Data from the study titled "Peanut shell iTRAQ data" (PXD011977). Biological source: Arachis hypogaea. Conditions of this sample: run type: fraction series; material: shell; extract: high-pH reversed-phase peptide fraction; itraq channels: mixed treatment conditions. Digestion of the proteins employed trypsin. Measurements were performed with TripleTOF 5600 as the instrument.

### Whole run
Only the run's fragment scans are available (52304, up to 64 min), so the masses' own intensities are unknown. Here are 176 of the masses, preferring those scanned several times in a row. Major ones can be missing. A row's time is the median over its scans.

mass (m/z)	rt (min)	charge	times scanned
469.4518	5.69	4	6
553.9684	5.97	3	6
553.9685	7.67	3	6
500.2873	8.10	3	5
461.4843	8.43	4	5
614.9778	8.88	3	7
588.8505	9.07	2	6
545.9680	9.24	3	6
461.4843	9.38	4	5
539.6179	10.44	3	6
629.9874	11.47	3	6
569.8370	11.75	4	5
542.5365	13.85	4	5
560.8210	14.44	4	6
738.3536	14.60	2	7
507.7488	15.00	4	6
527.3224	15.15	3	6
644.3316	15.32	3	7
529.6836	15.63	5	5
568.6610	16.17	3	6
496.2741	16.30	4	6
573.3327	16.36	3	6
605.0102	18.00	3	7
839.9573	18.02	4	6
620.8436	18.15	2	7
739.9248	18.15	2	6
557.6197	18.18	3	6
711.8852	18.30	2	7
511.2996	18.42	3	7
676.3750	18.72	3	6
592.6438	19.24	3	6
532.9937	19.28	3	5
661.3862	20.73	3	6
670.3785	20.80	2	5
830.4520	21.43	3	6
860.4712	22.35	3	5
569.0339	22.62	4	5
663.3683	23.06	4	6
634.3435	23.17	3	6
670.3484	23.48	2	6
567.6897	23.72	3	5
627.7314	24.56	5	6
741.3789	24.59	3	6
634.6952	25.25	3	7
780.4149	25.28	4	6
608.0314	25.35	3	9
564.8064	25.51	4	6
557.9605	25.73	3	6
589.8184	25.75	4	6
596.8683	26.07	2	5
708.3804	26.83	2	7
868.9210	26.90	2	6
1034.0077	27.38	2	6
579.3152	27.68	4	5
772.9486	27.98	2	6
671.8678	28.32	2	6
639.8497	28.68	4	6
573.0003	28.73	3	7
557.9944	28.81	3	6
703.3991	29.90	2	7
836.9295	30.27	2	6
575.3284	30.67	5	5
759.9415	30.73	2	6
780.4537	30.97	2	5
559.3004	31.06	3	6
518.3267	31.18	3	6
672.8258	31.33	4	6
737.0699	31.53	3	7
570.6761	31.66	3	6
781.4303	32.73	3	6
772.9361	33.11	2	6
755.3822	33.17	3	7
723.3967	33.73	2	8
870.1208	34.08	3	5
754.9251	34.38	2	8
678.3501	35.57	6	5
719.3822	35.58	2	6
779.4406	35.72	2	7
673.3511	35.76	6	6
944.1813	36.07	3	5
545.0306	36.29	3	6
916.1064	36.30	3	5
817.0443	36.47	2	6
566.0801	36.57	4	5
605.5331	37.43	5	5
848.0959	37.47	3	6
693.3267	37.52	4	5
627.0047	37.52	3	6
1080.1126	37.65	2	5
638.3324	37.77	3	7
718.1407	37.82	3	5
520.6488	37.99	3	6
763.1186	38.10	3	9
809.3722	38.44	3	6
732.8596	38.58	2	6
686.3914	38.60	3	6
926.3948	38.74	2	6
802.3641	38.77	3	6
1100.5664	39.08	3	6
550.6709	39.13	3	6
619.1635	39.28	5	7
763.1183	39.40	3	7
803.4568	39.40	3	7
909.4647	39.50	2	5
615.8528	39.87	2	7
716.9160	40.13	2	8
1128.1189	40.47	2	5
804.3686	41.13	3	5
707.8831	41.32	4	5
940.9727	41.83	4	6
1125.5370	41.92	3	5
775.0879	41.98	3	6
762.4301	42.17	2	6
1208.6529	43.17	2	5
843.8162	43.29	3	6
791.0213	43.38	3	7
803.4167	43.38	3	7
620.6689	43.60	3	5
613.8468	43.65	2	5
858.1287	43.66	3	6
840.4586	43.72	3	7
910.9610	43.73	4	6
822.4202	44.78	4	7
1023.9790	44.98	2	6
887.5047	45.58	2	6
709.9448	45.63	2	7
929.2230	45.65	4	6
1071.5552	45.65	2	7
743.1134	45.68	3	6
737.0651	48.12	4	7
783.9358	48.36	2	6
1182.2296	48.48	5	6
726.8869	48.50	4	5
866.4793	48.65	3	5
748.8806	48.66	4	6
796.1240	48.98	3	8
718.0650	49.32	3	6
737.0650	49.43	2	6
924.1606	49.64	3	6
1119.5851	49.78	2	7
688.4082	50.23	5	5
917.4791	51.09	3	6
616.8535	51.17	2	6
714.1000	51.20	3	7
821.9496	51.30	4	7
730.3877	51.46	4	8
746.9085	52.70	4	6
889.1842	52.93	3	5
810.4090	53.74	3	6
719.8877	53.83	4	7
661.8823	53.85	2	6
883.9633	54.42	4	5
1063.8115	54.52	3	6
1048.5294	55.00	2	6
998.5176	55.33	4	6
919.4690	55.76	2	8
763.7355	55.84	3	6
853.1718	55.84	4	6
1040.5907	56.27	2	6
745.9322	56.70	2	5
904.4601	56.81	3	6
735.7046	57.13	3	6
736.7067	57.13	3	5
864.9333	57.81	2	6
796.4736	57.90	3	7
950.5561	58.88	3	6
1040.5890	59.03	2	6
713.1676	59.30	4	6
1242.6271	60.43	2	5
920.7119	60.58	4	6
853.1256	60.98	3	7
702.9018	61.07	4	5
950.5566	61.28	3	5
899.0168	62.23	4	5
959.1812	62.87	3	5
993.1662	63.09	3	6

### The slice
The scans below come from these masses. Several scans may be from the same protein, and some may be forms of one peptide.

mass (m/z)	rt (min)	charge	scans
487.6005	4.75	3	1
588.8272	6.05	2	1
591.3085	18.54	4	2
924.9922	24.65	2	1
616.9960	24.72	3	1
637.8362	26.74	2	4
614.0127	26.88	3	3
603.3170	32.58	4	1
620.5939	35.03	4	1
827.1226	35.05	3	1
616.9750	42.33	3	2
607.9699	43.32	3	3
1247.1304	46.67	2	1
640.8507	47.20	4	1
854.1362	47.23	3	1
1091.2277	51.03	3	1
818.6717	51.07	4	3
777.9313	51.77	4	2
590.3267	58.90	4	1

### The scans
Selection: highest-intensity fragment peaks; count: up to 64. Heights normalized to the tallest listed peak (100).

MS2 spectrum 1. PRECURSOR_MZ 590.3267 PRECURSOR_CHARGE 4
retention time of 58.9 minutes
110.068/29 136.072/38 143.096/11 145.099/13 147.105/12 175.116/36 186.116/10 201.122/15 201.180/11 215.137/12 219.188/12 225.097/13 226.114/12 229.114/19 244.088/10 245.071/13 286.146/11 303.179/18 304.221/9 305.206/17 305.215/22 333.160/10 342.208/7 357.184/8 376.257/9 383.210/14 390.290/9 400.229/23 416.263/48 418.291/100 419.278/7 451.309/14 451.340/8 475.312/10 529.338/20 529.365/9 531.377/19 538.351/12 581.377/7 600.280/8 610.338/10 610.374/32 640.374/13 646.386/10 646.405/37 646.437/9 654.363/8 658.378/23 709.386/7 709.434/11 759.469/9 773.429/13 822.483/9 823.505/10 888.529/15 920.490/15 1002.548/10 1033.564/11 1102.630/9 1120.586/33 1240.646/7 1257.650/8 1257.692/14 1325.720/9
Interpretation: (+304.21)-LLDLENVHSLFDELIQR
Posterior probability: 0.99
Alternative assignments: none
Annotated peaks: imm H = 110.07, y1 = 175.12, internal SL = 201.12, internal HS = 225.10, y2-NH3 = 286.15, y2 = 303.18, y3 = 416.26, b1 = 418.29, y4 = 529.34, b2 = 531.38, y5-H2O = 640.37, b3 = 646.41, b9-H2O²⁺ = 654.36, y5 = 658.38, y6 = 773.43, b5 = 888.53, y7 = 920.49, y8 = 1033.56, y9 = 1120.59, y10-NH3 = 1240.65, y10 = 1257.65, b9 = 1325.72

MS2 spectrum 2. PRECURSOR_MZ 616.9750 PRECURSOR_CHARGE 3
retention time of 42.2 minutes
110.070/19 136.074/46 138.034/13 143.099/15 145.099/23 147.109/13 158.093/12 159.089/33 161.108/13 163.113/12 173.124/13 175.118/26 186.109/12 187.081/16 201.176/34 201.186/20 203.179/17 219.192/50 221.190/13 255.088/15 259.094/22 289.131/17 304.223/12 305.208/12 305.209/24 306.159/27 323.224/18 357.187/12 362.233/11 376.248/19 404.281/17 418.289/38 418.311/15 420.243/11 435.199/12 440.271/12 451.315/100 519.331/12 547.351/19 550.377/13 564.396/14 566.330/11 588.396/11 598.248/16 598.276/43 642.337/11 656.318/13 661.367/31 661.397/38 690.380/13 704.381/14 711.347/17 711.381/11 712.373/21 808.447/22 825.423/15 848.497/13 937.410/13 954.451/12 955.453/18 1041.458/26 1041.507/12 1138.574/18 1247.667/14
Interpretation: (+304.21)-LENFSNELYEMR
Posterior probability: 0.99
Alternative assignments: none
Annotated peaks: imm Y = 136.07, y1-NH3 = 158.09, y1 = 175.12, y2-NH3 = 289.13, whole tag = 305.21, y2 = 306.16, b1 = 418.29, y3 = 435.20, y4 = 598.28, y5 = 711.35, b4 = 808.45, y7-NH3 = 937.41, y7 = 954.45, y8 = 1041.46, b7 = 1138.57

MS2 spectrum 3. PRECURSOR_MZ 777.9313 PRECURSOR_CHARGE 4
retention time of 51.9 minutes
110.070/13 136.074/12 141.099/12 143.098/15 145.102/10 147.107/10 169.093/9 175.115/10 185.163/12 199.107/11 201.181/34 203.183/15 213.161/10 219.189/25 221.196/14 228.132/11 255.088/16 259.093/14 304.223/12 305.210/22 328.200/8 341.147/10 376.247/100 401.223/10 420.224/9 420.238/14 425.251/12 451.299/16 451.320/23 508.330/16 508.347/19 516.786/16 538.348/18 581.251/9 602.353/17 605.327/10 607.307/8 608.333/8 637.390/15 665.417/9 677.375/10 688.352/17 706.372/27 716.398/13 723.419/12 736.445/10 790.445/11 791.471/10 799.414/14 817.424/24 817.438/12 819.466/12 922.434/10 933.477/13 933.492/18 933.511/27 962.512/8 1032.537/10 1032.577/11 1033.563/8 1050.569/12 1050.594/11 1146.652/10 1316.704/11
Interpretation: (+304.21)-APENTPAGGGLLVVIVHEAQDVEGK(+304.21)
Posterior probability: 0.90
Alternative assignments: none
Annotated peaks: imm H = 110.07, internal PEN = 341.15, b1 = 376.25, y1 = 451.32, y2 = 508.35, y7-H2O²⁺ = 516.79, b3 = 602.35, y3 = 637.39, b4 = 716.40, y4 = 736.45, b5-H2O = 799.41, b5 = 817.44, y6-NH3 = 962.51, y7-H2O = 1032.58, y7-NH3 = 1033.56, y7 = 1050.57, y20²⁺ = 1146.65

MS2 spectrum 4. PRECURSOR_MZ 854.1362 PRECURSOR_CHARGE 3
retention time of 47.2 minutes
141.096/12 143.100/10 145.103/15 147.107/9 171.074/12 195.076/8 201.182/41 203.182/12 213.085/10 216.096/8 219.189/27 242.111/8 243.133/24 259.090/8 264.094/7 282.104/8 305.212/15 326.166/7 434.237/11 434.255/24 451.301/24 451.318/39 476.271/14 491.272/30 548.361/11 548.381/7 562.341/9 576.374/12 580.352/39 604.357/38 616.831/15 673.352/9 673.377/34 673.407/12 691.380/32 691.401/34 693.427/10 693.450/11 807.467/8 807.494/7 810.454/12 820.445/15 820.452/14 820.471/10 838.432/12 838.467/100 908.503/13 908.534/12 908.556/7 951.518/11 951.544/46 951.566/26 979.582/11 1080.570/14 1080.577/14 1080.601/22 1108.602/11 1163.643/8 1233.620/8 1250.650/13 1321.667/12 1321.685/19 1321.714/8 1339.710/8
Interpretation: (+304.21)-EGLSFLETSALEATNIEK(+304.21)
Posterior probability: 0.99
Alternative assignments: none
Annotated peaks: internal TN = 216.10, internal LE = 243.13, whole tag = 305.21, b1 = 434.26, y1 = 451.32, b2 = 491.27, y2-H2O = 562.34, a3 = 576.37, y2 = 580.35, b3 = 604.36, b4-H2O = 673.38, b4 = 691.40, y3 = 693.45, y4 = 807.49, b5-H2O = 820.45, b5 = 838.47, y5 = 908.53, b6 = 951.54, y6 = 979.58, b7 = 1080.58, y7 = 1108.60, b8-H2O = 1163.64, b9-H2O = 1250.65, b10-H2O = 1321.69, b10 = 1339.71

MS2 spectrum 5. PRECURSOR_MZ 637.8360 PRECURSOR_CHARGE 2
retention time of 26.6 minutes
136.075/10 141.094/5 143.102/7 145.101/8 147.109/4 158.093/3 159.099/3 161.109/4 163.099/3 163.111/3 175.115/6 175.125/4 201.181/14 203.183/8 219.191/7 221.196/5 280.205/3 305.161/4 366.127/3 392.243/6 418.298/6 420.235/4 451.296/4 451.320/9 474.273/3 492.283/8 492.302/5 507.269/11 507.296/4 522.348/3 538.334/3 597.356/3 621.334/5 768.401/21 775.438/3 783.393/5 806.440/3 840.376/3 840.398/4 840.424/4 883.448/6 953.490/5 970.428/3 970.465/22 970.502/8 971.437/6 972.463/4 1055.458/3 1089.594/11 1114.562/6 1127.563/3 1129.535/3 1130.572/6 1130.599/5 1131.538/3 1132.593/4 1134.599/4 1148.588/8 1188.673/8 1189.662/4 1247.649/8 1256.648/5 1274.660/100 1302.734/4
Interpretation: (+304.21)-SDFEGIFR
Posterior probability: 0.99
Alternative assignments: none
Annotated peaks: y1-NH3 = 158.09, y2-NH3 = 305.16, b1 = 392.24, y4 = 492.30, b2 = 507.27, y5 = 621.33, y6 = 768.40, b4 = 783.39, b5 = 840.40, y7 = 883.45, b6 = 953.49, prec = 1274.66

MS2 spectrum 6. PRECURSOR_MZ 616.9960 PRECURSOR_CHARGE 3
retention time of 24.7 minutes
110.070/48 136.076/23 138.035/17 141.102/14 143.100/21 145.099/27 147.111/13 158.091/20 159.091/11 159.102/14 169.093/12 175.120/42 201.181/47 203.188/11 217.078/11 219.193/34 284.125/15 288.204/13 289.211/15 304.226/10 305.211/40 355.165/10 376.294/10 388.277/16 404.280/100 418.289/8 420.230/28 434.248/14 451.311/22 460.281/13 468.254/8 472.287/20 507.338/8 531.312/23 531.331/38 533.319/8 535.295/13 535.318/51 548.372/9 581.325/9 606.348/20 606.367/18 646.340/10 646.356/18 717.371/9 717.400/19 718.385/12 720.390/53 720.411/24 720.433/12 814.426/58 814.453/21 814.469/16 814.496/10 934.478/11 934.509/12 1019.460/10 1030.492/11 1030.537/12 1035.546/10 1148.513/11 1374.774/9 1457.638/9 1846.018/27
Interpretation: (+304.21)-VMANVDTPADALTAR
Posterior probability: 0.99
Alternative assignments: none
Annotated peaks: y1-NH3 = 158.09, y1 = 175.12, internal PAD = 284.13, internal PADA = 355.17, a1 = 376.29, b1 = 404.28, y4 = 460.28, internal PADAL = 468.25, a2 = 507.34, y5 = 531.33, b2 = 535.32, b3 = 606.37, y6 = 646.36, y7 = 717.40, b4 = 720.41, y8 = 814.45, b6 = 934.51, y10 = 1030.54, b7 = 1035.55

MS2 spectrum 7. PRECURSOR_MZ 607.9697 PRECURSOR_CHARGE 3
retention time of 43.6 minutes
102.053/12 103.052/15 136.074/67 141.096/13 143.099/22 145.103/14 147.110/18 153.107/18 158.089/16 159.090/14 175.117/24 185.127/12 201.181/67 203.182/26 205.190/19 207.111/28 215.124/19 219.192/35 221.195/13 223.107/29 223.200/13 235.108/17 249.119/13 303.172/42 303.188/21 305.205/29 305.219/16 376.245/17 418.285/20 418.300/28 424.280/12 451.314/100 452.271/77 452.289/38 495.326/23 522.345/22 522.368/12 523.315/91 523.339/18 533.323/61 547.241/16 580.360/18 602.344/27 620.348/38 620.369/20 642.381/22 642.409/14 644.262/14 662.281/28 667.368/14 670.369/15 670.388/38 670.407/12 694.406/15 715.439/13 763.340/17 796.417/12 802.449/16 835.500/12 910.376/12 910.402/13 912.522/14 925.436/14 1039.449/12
Interpretation: (+304.21)-FAFIEFTDEDGAR
Posterior probability: 0.99
Alternative assignments: none
Annotated peaks: y1 = 175.12, y3 = 303.17, a1 = 424.28, b1 = 452.29, a2 = 495.33, b2 = 523.32, y5 = 547.24, a3 = 642.38, y6-H2O = 644.26, y6 = 662.28, b3 = 670.39, y7 = 763.34, y8 = 910.40, b5 = 912.52, y9 = 1039.45

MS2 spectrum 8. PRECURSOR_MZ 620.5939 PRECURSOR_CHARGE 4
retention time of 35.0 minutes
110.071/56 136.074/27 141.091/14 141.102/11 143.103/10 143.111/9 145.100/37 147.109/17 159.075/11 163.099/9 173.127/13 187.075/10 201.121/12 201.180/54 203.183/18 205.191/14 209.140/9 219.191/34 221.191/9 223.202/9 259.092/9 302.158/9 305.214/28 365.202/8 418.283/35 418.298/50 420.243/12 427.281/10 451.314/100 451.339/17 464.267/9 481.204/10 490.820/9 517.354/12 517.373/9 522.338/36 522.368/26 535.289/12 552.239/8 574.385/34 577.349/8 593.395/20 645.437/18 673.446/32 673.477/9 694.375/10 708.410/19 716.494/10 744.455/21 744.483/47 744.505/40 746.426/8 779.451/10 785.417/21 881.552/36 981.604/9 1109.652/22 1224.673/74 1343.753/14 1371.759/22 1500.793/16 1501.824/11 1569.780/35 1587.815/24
Interpretation: (+304.21)-IVGVAHVEDFESIADAAK(+304.21)
Posterior probability: 0.99
Alternative assignments: none
Annotated peaks: imm H = 110.07, internal SI-CO = 173.13, internal SI = 201.12, b1 = 418.30, y1 = 451.31, internal HVED = 481.20, b7²⁺ = 490.82, b2 = 517.37, b3 = 574.39, y3 = 593.40, b4 = 673.45, y4 = 708.41, a5 = 716.49, b5 = 744.48, y5 = 779.45, b12-H2O²⁺ = 785.42, b6 = 881.55, b8 = 1109.65, b9 = 1224.67, a10 = 1343.75, b10 = 1371.76, b11 = 1500.79, b12 = 1587.82

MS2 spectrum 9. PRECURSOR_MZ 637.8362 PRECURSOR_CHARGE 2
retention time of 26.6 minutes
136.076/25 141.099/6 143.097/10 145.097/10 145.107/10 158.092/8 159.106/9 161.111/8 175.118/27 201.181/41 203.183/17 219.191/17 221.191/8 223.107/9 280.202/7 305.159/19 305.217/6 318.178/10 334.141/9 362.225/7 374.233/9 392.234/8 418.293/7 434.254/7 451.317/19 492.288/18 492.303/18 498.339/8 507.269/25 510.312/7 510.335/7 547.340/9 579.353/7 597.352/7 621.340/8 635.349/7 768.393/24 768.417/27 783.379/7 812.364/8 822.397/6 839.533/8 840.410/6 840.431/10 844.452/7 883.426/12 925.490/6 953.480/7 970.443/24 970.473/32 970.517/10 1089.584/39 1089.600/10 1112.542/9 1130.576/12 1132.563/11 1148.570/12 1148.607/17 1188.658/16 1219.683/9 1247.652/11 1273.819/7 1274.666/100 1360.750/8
Same precursor as scan 5 and at about the same time. The peaks in common include that scan's b2, b4, b5, b6, y5 and y6.
Interpretation: (+304.21)-SDFEGIFR
Posterior probability: 0.99
Alternative assignments: none
Annotated peaks: y1-NH3 = 158.09, y1 = 175.12, y2-NH3 = 305.16, y4 = 492.29, b2 = 507.27, y5 = 621.34, y6 = 768.39, b4 = 783.38, b5-H2O = 822.40, b5 = 840.41, y7 = 883.43, a6 = 925.49, b6 = 953.48, prec = 1274.67

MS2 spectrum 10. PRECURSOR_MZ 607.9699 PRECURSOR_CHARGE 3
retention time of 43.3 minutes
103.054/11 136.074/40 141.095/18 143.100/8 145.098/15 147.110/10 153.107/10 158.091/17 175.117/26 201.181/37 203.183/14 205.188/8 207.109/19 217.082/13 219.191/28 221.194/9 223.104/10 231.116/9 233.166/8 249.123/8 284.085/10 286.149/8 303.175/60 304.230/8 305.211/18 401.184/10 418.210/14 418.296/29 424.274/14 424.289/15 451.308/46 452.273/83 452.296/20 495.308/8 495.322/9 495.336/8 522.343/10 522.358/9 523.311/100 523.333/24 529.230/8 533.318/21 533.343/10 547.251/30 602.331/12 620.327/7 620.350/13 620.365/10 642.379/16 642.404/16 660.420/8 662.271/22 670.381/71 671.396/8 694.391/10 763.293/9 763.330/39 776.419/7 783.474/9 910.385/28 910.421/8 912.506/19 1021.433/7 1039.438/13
Same precursor as scan 7 and at about the same time. The peaks in common include that scan's b5, y1, y3, y5, y6, y7, y8 and y9.
Interpretation: (+304.21)-FAFIEFTDEDGAR
Posterior probability: 0.99
Alternative assignments: none
Annotated peaks: y1-NH3 = 158.09, y1 = 175.12, internal TD = 217.08, internal FT = 249.12, y3-NH3 = 286.15, y3 = 303.18, whole tag = 305.21, y4-NH3 = 401.18, y4 = 418.21, a1 = 424.29, b1 = 452.27, a2 = 495.32, b2 = 523.31, y5-H2O = 529.23, y5 = 547.25, a3 = 642.40, y6 = 662.27, b3 = 670.38, y7 = 763.33, b4 = 783.47, y8 = 910.39, b5 = 912.51, y9-H2O = 1021.43, y9 = 1039.44

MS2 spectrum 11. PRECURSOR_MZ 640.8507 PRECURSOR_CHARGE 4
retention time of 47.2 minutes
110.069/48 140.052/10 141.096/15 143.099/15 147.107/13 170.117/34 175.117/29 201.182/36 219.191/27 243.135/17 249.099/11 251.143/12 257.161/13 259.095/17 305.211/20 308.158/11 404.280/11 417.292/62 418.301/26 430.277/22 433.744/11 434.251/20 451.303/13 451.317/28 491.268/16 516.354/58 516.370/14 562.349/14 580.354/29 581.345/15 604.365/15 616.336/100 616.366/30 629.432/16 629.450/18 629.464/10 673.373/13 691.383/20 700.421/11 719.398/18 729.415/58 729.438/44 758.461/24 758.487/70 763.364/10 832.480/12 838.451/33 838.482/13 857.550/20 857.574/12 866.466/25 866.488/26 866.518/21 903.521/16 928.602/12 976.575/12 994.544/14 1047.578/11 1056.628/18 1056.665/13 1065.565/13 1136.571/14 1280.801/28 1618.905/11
Same neutral mass as scan 4, in a different charge state and at about the same time. The peaks in common include scan 4's b1, b2, b5, y1 and y2.
Interpretation: (+304.21)-EGLSFLETSALEATNIEK(+304.21)
Posterior probability: 0.55
Alternative assignments: (+304.21)-EGLSFVETSALESINVEK(+304.21) (prob. 0.35)
Annotated peaks (first sequence): whole tag = 305.21, b1 = 434.25, y1 = 451.32, b2 = 491.27, y2-H2O = 562.35, y2 = 580.35, b4-H2O = 673.37, b4 = 691.38, b5 = 838.45

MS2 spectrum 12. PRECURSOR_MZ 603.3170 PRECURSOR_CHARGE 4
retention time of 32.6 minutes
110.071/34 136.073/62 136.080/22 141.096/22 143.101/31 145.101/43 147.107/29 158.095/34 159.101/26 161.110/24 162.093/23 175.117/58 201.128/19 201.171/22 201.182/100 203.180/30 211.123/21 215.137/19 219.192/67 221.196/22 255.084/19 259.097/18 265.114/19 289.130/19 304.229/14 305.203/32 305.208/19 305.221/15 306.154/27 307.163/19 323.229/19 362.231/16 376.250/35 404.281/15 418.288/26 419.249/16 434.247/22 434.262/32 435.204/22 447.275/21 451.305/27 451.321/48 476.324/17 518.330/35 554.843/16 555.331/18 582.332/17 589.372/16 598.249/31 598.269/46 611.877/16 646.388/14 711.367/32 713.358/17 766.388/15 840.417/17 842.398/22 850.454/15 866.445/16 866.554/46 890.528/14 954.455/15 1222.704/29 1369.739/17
Relative to scan 2, this peptide measures about 561.34 Da heavier. Recurring here: scan 2's y1, y2, y3 and y4.
Interpretation: (+304.21)-EK(+304.21)LENFSNELYEMR
Posterior probability: 0.99
Alternative assignments: none
Annotated peaks: imm Y = 136.07, y1-NH3 = 158.10, y1 = 175.12, y2-NH3 = 289.13, y2 = 306.15, b1 = 434.26, y3 = 435.20, b4²⁺ = 554.84, y4 = 598.27, b5²⁺ = 611.88, b9²⁺ = 850.45, b2 = 866.55, b5 = 1222.70

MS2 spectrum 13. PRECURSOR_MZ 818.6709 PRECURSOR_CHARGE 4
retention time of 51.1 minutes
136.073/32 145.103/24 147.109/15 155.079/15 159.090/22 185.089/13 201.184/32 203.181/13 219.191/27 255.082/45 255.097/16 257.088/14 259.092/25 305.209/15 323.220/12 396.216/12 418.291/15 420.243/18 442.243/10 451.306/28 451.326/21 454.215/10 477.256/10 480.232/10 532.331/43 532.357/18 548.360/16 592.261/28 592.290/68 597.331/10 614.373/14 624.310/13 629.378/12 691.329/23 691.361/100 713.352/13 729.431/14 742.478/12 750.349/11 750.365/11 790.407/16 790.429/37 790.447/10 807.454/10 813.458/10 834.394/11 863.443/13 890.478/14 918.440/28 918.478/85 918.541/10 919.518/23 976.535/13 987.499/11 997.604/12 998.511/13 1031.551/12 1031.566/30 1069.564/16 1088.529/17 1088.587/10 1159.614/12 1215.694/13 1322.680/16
Interpretation: (+304.21)-DGDVVQIIAGAANDPSVWATEEDYK(+304.21)
Posterior probability: 0.99
Alternative assignments: none
Annotated peaks: imm Y = 136.07, imm W = 159.09, b1 = 420.24, y1 = 451.33, b2 = 477.26, b3 = 592.29, y2 = 614.37, b4 = 691.36, b5 = 790.43, b6 = 918.48, y5 = 987.50, b7 = 1031.57, y6 = 1088.53, b9 = 1215.69

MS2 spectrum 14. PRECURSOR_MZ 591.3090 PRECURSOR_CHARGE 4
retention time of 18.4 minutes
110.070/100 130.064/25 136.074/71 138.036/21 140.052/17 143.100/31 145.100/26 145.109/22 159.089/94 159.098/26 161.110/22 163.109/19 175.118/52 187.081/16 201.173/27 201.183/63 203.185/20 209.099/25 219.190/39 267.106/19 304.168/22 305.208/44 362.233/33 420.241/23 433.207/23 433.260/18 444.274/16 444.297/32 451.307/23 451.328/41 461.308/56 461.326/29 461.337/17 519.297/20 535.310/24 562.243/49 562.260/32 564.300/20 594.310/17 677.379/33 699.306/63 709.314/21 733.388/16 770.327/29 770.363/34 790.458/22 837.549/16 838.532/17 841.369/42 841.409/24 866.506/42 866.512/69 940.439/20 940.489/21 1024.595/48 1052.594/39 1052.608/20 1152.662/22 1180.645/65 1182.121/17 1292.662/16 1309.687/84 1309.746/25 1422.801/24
Interpretation: (+304.21)-RPPPNWQEIVAAHEEER
Posterior probability: 0.99
Alternative assignments: none
Annotated peaks: imm H = 110.07, imm W = 159.09, y1 = 175.12, y2 = 304.17, y3 = 433.21, b1 = 461.31, y4 = 562.24, y5 = 699.31, y7 = 841.37, b5 = 866.51, y8 = 940.44, a6 = 1024.60, b6 = 1052.59, b7 = 1180.65, b8-NH3 = 1292.66, b8 = 1309.69, b9 = 1422.80

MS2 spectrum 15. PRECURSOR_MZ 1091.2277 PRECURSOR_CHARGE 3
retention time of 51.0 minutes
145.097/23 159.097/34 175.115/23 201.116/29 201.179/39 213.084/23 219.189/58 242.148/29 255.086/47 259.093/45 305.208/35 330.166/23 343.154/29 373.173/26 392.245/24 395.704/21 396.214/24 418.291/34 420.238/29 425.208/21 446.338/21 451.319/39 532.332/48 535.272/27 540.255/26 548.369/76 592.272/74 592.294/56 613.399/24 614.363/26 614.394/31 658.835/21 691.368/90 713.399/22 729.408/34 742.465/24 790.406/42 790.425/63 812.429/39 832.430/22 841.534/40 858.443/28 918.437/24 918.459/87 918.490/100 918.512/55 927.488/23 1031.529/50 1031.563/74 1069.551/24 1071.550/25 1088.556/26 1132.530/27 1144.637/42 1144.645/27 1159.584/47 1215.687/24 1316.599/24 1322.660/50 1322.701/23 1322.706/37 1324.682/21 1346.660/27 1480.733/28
The same neutral mass as scan 13, at another charge and at about the same time. Shared peaks include scan 13's b1, b3, b4, b5, b6, b7, b9 and y1.
Interpretation: (+304.21)-DGDVVQIIAGAANDPSVWATEEDYK(+304.21)
Posterior probability: 0.99
Alternative assignments: none
Annotated peaks: a1 = 392.25, b1 = 420.24, y1 = 451.32, b3 = 592.29, y2 = 614.39, b4 = 691.37, y3 = 729.41, b5 = 790.43, y4 = 858.44, b6 = 918.49, b7 = 1031.56, y6 = 1088.56, b8 = 1144.65, y7 = 1159.58, b9 = 1215.69

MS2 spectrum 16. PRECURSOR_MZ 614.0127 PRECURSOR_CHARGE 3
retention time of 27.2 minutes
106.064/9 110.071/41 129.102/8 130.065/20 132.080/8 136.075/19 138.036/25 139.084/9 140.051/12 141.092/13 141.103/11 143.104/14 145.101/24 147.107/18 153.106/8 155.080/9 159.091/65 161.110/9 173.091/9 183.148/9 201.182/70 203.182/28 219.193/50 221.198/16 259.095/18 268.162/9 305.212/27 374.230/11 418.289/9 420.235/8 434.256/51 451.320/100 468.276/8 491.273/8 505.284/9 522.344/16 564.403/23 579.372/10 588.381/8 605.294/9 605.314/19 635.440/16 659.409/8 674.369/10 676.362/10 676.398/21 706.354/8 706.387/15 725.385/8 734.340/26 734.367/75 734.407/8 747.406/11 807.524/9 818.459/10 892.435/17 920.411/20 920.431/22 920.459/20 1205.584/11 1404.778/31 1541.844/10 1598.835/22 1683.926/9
Interpretation: (+304.21)-EGNEWIATALK(+304.21)
Posterior probability: 0.95
Alternative assignments: none
Annotated peaks: imm W = 159.09, whole tag = 305.21, b1 = 434.26, y1 = 451.32, b2 = 491.27, y2 = 564.40, b3 = 605.31, y3 = 635.44, b4 = 734.37, y5 = 807.52, b5 = 920.43

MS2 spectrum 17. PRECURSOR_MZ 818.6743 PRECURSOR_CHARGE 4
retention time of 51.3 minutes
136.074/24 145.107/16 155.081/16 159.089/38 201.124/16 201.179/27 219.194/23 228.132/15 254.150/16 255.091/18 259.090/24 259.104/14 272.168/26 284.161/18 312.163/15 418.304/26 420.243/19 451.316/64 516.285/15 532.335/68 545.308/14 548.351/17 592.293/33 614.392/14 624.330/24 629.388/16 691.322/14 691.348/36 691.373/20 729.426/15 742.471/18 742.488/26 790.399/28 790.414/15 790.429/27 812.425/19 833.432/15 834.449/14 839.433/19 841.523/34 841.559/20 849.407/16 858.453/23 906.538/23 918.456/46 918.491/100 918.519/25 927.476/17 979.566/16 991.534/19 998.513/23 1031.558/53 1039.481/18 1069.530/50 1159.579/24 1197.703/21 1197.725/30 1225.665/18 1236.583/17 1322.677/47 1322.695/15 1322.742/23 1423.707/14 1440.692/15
The same neutral mass as scan 15, in a different charge state and at about the same time. Recurring here: that scan's b3, b5, b6, b7, y1, y2, y4 and y7.
Interpretation: (+304.21)-DGDVVQIIAGAANDPSVWATEEDYK(+304.21)
Posterior probability: 0.90
Alternative assignments: none
Annotated peaks: imm Y = 136.07, internal PSV = 284.16, b1 = 420.24, y1 = 451.32, b3 = 592.29, y2 = 614.39, b4 = 691.35, b5 = 790.43, y4 = 858.45, b6 = 918.49, b7 = 1031.56, y7 = 1159.58

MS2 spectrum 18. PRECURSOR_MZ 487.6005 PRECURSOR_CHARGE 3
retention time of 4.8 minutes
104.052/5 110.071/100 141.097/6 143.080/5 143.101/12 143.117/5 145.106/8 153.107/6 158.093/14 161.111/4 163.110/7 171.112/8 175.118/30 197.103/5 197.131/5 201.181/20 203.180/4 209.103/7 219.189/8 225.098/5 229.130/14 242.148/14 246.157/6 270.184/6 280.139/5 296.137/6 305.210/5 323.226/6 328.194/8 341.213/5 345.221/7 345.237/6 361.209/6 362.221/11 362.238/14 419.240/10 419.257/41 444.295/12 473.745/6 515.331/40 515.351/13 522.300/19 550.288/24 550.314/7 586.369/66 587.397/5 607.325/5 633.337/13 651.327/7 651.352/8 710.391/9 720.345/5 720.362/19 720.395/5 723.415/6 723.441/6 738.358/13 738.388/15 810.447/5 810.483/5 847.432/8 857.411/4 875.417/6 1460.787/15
Interpretation: (+304.21)-GGMTSHAAVVAR
Posterior probability: 0.99
Alternative assignments: none
Annotated peaks: imm M = 104.05, imm H = 110.07, internal AV-CO = 143.12, y1-NH3 = 158.09, internal AV = 171.11, y1 = 175.12, internal SH-CO = 197.10, internal HA = 209.10, internal SH = 225.10, y2-NH3 = 229.13, internal AAV = 242.15, y2 = 246.16, internal AVV = 270.18, internal HAA = 280.14, internal SHA = 296.14, y3-NH3 = 328.19, y3 = 345.22, y7²⁺ = 362.22, b1 = 362.24, b2 = 419.26, y4 = 444.30, b7²⁺ = 473.75, y5 = 515.33, a3 = 522.30, b3 = 550.29, y6 = 586.37, b4-H2O = 633.34, b4 = 651.35, b5-H2O = 720.36, y7 = 723.42, b5 = 738.39, y8 = 810.45, b6-H2O = 857.41, b6 = 875.42

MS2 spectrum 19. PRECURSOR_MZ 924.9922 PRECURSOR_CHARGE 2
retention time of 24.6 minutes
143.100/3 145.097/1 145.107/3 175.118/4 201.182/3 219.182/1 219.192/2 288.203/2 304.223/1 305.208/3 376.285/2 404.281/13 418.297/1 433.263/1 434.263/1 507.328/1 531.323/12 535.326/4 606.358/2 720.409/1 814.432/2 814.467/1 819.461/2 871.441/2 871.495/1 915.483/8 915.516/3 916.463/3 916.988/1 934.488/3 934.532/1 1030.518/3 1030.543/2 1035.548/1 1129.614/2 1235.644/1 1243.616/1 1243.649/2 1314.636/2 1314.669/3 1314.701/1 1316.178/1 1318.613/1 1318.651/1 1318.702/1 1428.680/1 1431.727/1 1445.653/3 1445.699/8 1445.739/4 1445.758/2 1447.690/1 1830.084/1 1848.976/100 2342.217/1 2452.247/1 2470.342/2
The same neutral mass as scan 6, in a different charge state and at about the same time. The peaks in common include that scan's b2, b3, b4, b6, b7, y1, y5 and y10.
Interpretation: (+304.21)-VMANVDTPADALTAR
Posterior probability: 0.99
Alternative assignments: none
Annotated peaks: y1 = 175.12, a1 = 376.29, b1 = 404.28, a2 = 507.33, y5 = 531.32, b2 = 535.33, b3 = 606.36, b4 = 720.41, y8 = 814.43, b5 = 819.46, y9 = 915.48, prec-NH3²⁺ = 916.46, b6 = 934.49, y10 = 1030.52, b7 = 1035.55, y12 = 1243.62, y13 = 1314.67, b10 = 1318.65, y14-NH3 = 1428.68, y14 = 1445.70, prec = 1848.98

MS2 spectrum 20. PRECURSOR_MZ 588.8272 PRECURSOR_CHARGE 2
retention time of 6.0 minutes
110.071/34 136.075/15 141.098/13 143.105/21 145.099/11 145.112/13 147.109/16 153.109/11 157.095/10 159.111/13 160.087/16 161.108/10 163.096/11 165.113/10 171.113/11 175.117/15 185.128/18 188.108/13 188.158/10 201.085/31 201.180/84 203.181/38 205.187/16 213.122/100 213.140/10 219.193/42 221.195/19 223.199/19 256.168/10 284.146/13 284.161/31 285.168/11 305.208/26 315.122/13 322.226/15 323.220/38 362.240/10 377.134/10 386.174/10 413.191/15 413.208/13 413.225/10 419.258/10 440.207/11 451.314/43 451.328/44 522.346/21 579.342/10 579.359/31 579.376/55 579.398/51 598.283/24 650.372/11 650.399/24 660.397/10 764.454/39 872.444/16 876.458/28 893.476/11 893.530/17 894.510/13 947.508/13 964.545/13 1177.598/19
Interpretation: (+42.01)-AVAENAGAK(+304.21)
Posterior probability: 0.99
Alternative assignments: none
Annotated peaks: a2 = 185.13, b2 = 213.12, a3 = 256.17, b3 = 284.16, b4 = 413.21, y1 = 451.31, y2 = 522.35, y3 = 579.38, b6 = 598.28, y5 = 764.45, y6-NH3 = 876.46, y7-NH3 = 947.51, y7 = 964.55

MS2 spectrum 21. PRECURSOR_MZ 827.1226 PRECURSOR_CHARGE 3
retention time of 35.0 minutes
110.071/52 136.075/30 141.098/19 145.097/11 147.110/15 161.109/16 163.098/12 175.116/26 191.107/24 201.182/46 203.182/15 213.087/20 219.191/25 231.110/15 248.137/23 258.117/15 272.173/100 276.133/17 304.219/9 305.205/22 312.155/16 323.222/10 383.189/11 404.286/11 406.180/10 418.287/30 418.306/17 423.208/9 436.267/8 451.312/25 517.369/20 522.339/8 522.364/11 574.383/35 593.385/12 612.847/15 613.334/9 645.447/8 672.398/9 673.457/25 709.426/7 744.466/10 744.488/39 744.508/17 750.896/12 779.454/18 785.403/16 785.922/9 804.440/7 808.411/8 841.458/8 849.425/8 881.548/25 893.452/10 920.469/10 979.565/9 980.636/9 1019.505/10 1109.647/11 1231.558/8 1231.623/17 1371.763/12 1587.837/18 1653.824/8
Same neutral mass as scan 8, at another charge and at about the same time. Shared peaks include that scan's b5, b6, b8, b10, b12, y1, y3 and y5.
Interpretation: (+304.21)-IVGVAHVEDFESIADAAK(+304.21)
Posterior probability: 0.99
Alternative assignments: none
Annotated peaks: imm H = 110.07, y1 = 451.31, b2 = 517.37, y2 = 522.36, b3 = 574.38, y3 = 593.39, b9²⁺ = 612.85, b4 = 673.46, b5 = 744.49, b11²⁺ = 750.90, y5 = 779.45, b12-H2O²⁺ = 785.40, b6 = 881.55, y7 = 979.57, b7 = 980.64, b8 = 1109.65, b10 = 1371.76, b12 = 1587.84

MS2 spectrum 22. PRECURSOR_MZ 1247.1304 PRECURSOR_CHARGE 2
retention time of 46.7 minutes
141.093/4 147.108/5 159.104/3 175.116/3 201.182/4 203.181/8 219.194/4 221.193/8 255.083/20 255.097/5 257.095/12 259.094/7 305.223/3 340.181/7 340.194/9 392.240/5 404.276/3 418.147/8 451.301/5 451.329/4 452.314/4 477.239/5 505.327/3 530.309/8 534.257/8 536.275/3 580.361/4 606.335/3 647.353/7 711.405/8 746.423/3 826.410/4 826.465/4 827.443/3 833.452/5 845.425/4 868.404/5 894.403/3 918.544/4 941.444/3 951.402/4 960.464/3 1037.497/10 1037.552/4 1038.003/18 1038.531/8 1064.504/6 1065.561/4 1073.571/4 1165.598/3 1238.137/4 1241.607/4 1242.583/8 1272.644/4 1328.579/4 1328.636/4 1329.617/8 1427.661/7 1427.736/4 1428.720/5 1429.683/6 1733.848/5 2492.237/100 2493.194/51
Interpretation: (+304.21)-SIGNLEMLEELDISN(+0.98)NQIR
Posterior probability: 0.30
Alternative assignments: (+304.21)-QAHFPRNFLTAAVESC(+57.02)QGR (prob. 0.05)
Annotated peaks (first sequence): y1 = 175.12, b1 = 392.24, b2 = 505.33, y4 = 530.31, y7-H2O = 827.44, y7 = 845.43, y8 = 960.46, y9 = 1073.57, prec-H2O²⁺ = 1238.14

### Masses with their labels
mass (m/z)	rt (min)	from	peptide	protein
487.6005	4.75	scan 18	(+304.21)-GGMTSHAAVVAR	Pyruvate, phosphate dikinase (A0A445AX60)
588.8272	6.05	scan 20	(+42.01)-AVAENAGAK(+304.21)	RRM domain-containing protein (A0A445CVI8)
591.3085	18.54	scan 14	(+304.21)-RPPPNWQEIVAAHEEER	C3H1-type domain-containing protein (A0A444WVS8)
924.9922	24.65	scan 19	(+304.21)-VMANVDTPADALTAR	Pyruvate, phosphate dikinase (A0A445AX60)
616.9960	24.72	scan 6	(+304.21)-VMANVDTPADALTAR	Pyruvate, phosphate dikinase (A0A445AX60)
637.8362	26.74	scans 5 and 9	(+304.21)-SDFEGIFR	Pyruvate, phosphate dikinase (A0A445AX60)
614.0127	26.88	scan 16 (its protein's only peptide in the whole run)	(+304.21)-EGNEWIATALK(+304.21)	3-hydroxyisobutyryl-CoA hydrolase (A0A445BA00) (rests on one peptide)
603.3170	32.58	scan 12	(+304.21)-EK(+304.21)LENFSNELYEMR	carotenoid 9,10-dioxygenase (A0A444XYY6)
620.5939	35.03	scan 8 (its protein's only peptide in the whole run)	(+304.21)-IVGVAHVEDFESIADAAK(+304.21)	S-methyl-5-thioribose kinase (A0A444XVB4) (rests on one peptide)
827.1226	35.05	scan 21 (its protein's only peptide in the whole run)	(+304.21)-IVGVAHVEDFESIADAAK(+304.21)	S-methyl-5-thioribose kinase (A0A444XVB4) (rests on one peptide)
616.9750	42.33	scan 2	(+304.21)-LENFSNELYEMR	carotenoid 9,10-dioxygenase (A0A444XYY6)
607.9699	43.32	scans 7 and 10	(+304.21)-FAFIEFTDEDGAR	RRM domain-containing protein (A0A445CVI8)
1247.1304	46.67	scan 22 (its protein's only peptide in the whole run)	(+304.21)-SIGNLEMLEELDISN(+0.98)NQIR (only a guess)	Disease resistance R13L4/SHOC-2-like LRR domain-containing protein (A0A444WV47), if the peptide is right (rests on one peptide)
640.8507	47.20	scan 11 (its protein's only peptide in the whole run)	(+304.21)-EGLSFLETSALEATNIEK(+304.21) (uncertain)	Ras-related protein Rab11C (A0A445A9Q0), if the peptide is right (rests on one peptide)
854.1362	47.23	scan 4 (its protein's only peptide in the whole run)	(+304.21)-EGLSFLETSALEATNIEK(+304.21)	Ras-related protein Rab11C (A0A445A9Q0) (rests on one peptide)
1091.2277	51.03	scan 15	(+304.21)-DGDVVQIIAGAANDPSVWATEEDYK(+304.21)	C3H1-type domain-containing protein (A0A444WVS8)
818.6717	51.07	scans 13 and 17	(+304.21)-DGDVVQIIAGAANDPSVWATEEDYK(+304.21)	C3H1-type domain-containing protein (A0A444WVS8)
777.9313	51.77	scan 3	(+304.21)-APENTPAGGGLLVVIVHEAQDVEGK(+304.21)	Synaptotagmin (A0A445E374)
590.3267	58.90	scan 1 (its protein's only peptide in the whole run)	(+304.21)-LLDLENVHSLFDELIQR	Disease resistance R13L4/SHOC-2-like LRR domain-containing protein (A0A444WV47) (rests on one peptide)

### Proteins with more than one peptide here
- Scans 2 and 12: 2 peptides of carotenoid 9,10-dioxygenase (Ahy_B08g089822, A0A444XYY6). These scans cover residues 346-359 of its 433 residues.
- Scans 5, 6, 9, 18 and 19: 3 peptides of Pyruvate, phosphate dikinase (Ahy_B01g055796, A0A445AX60). These scans cover residues 482-493, 568-582 and 633-640 of its 901 residues.
- Scans 7, 10 and 20: 2 peptides of RRM domain-containing protein (Ahy_A06g030198, A0A445CVI8). These scans cover residues 2-10 and 255-267 of its 399 residues.
- Scans 13, 14, 15 and 17: 2 peptides of C3H1-type domain-containing protein (Ahy_Scaffold1g107432, A0A444WVS8). These scans cover residues 6-30 and 113-129 of its 376 residues.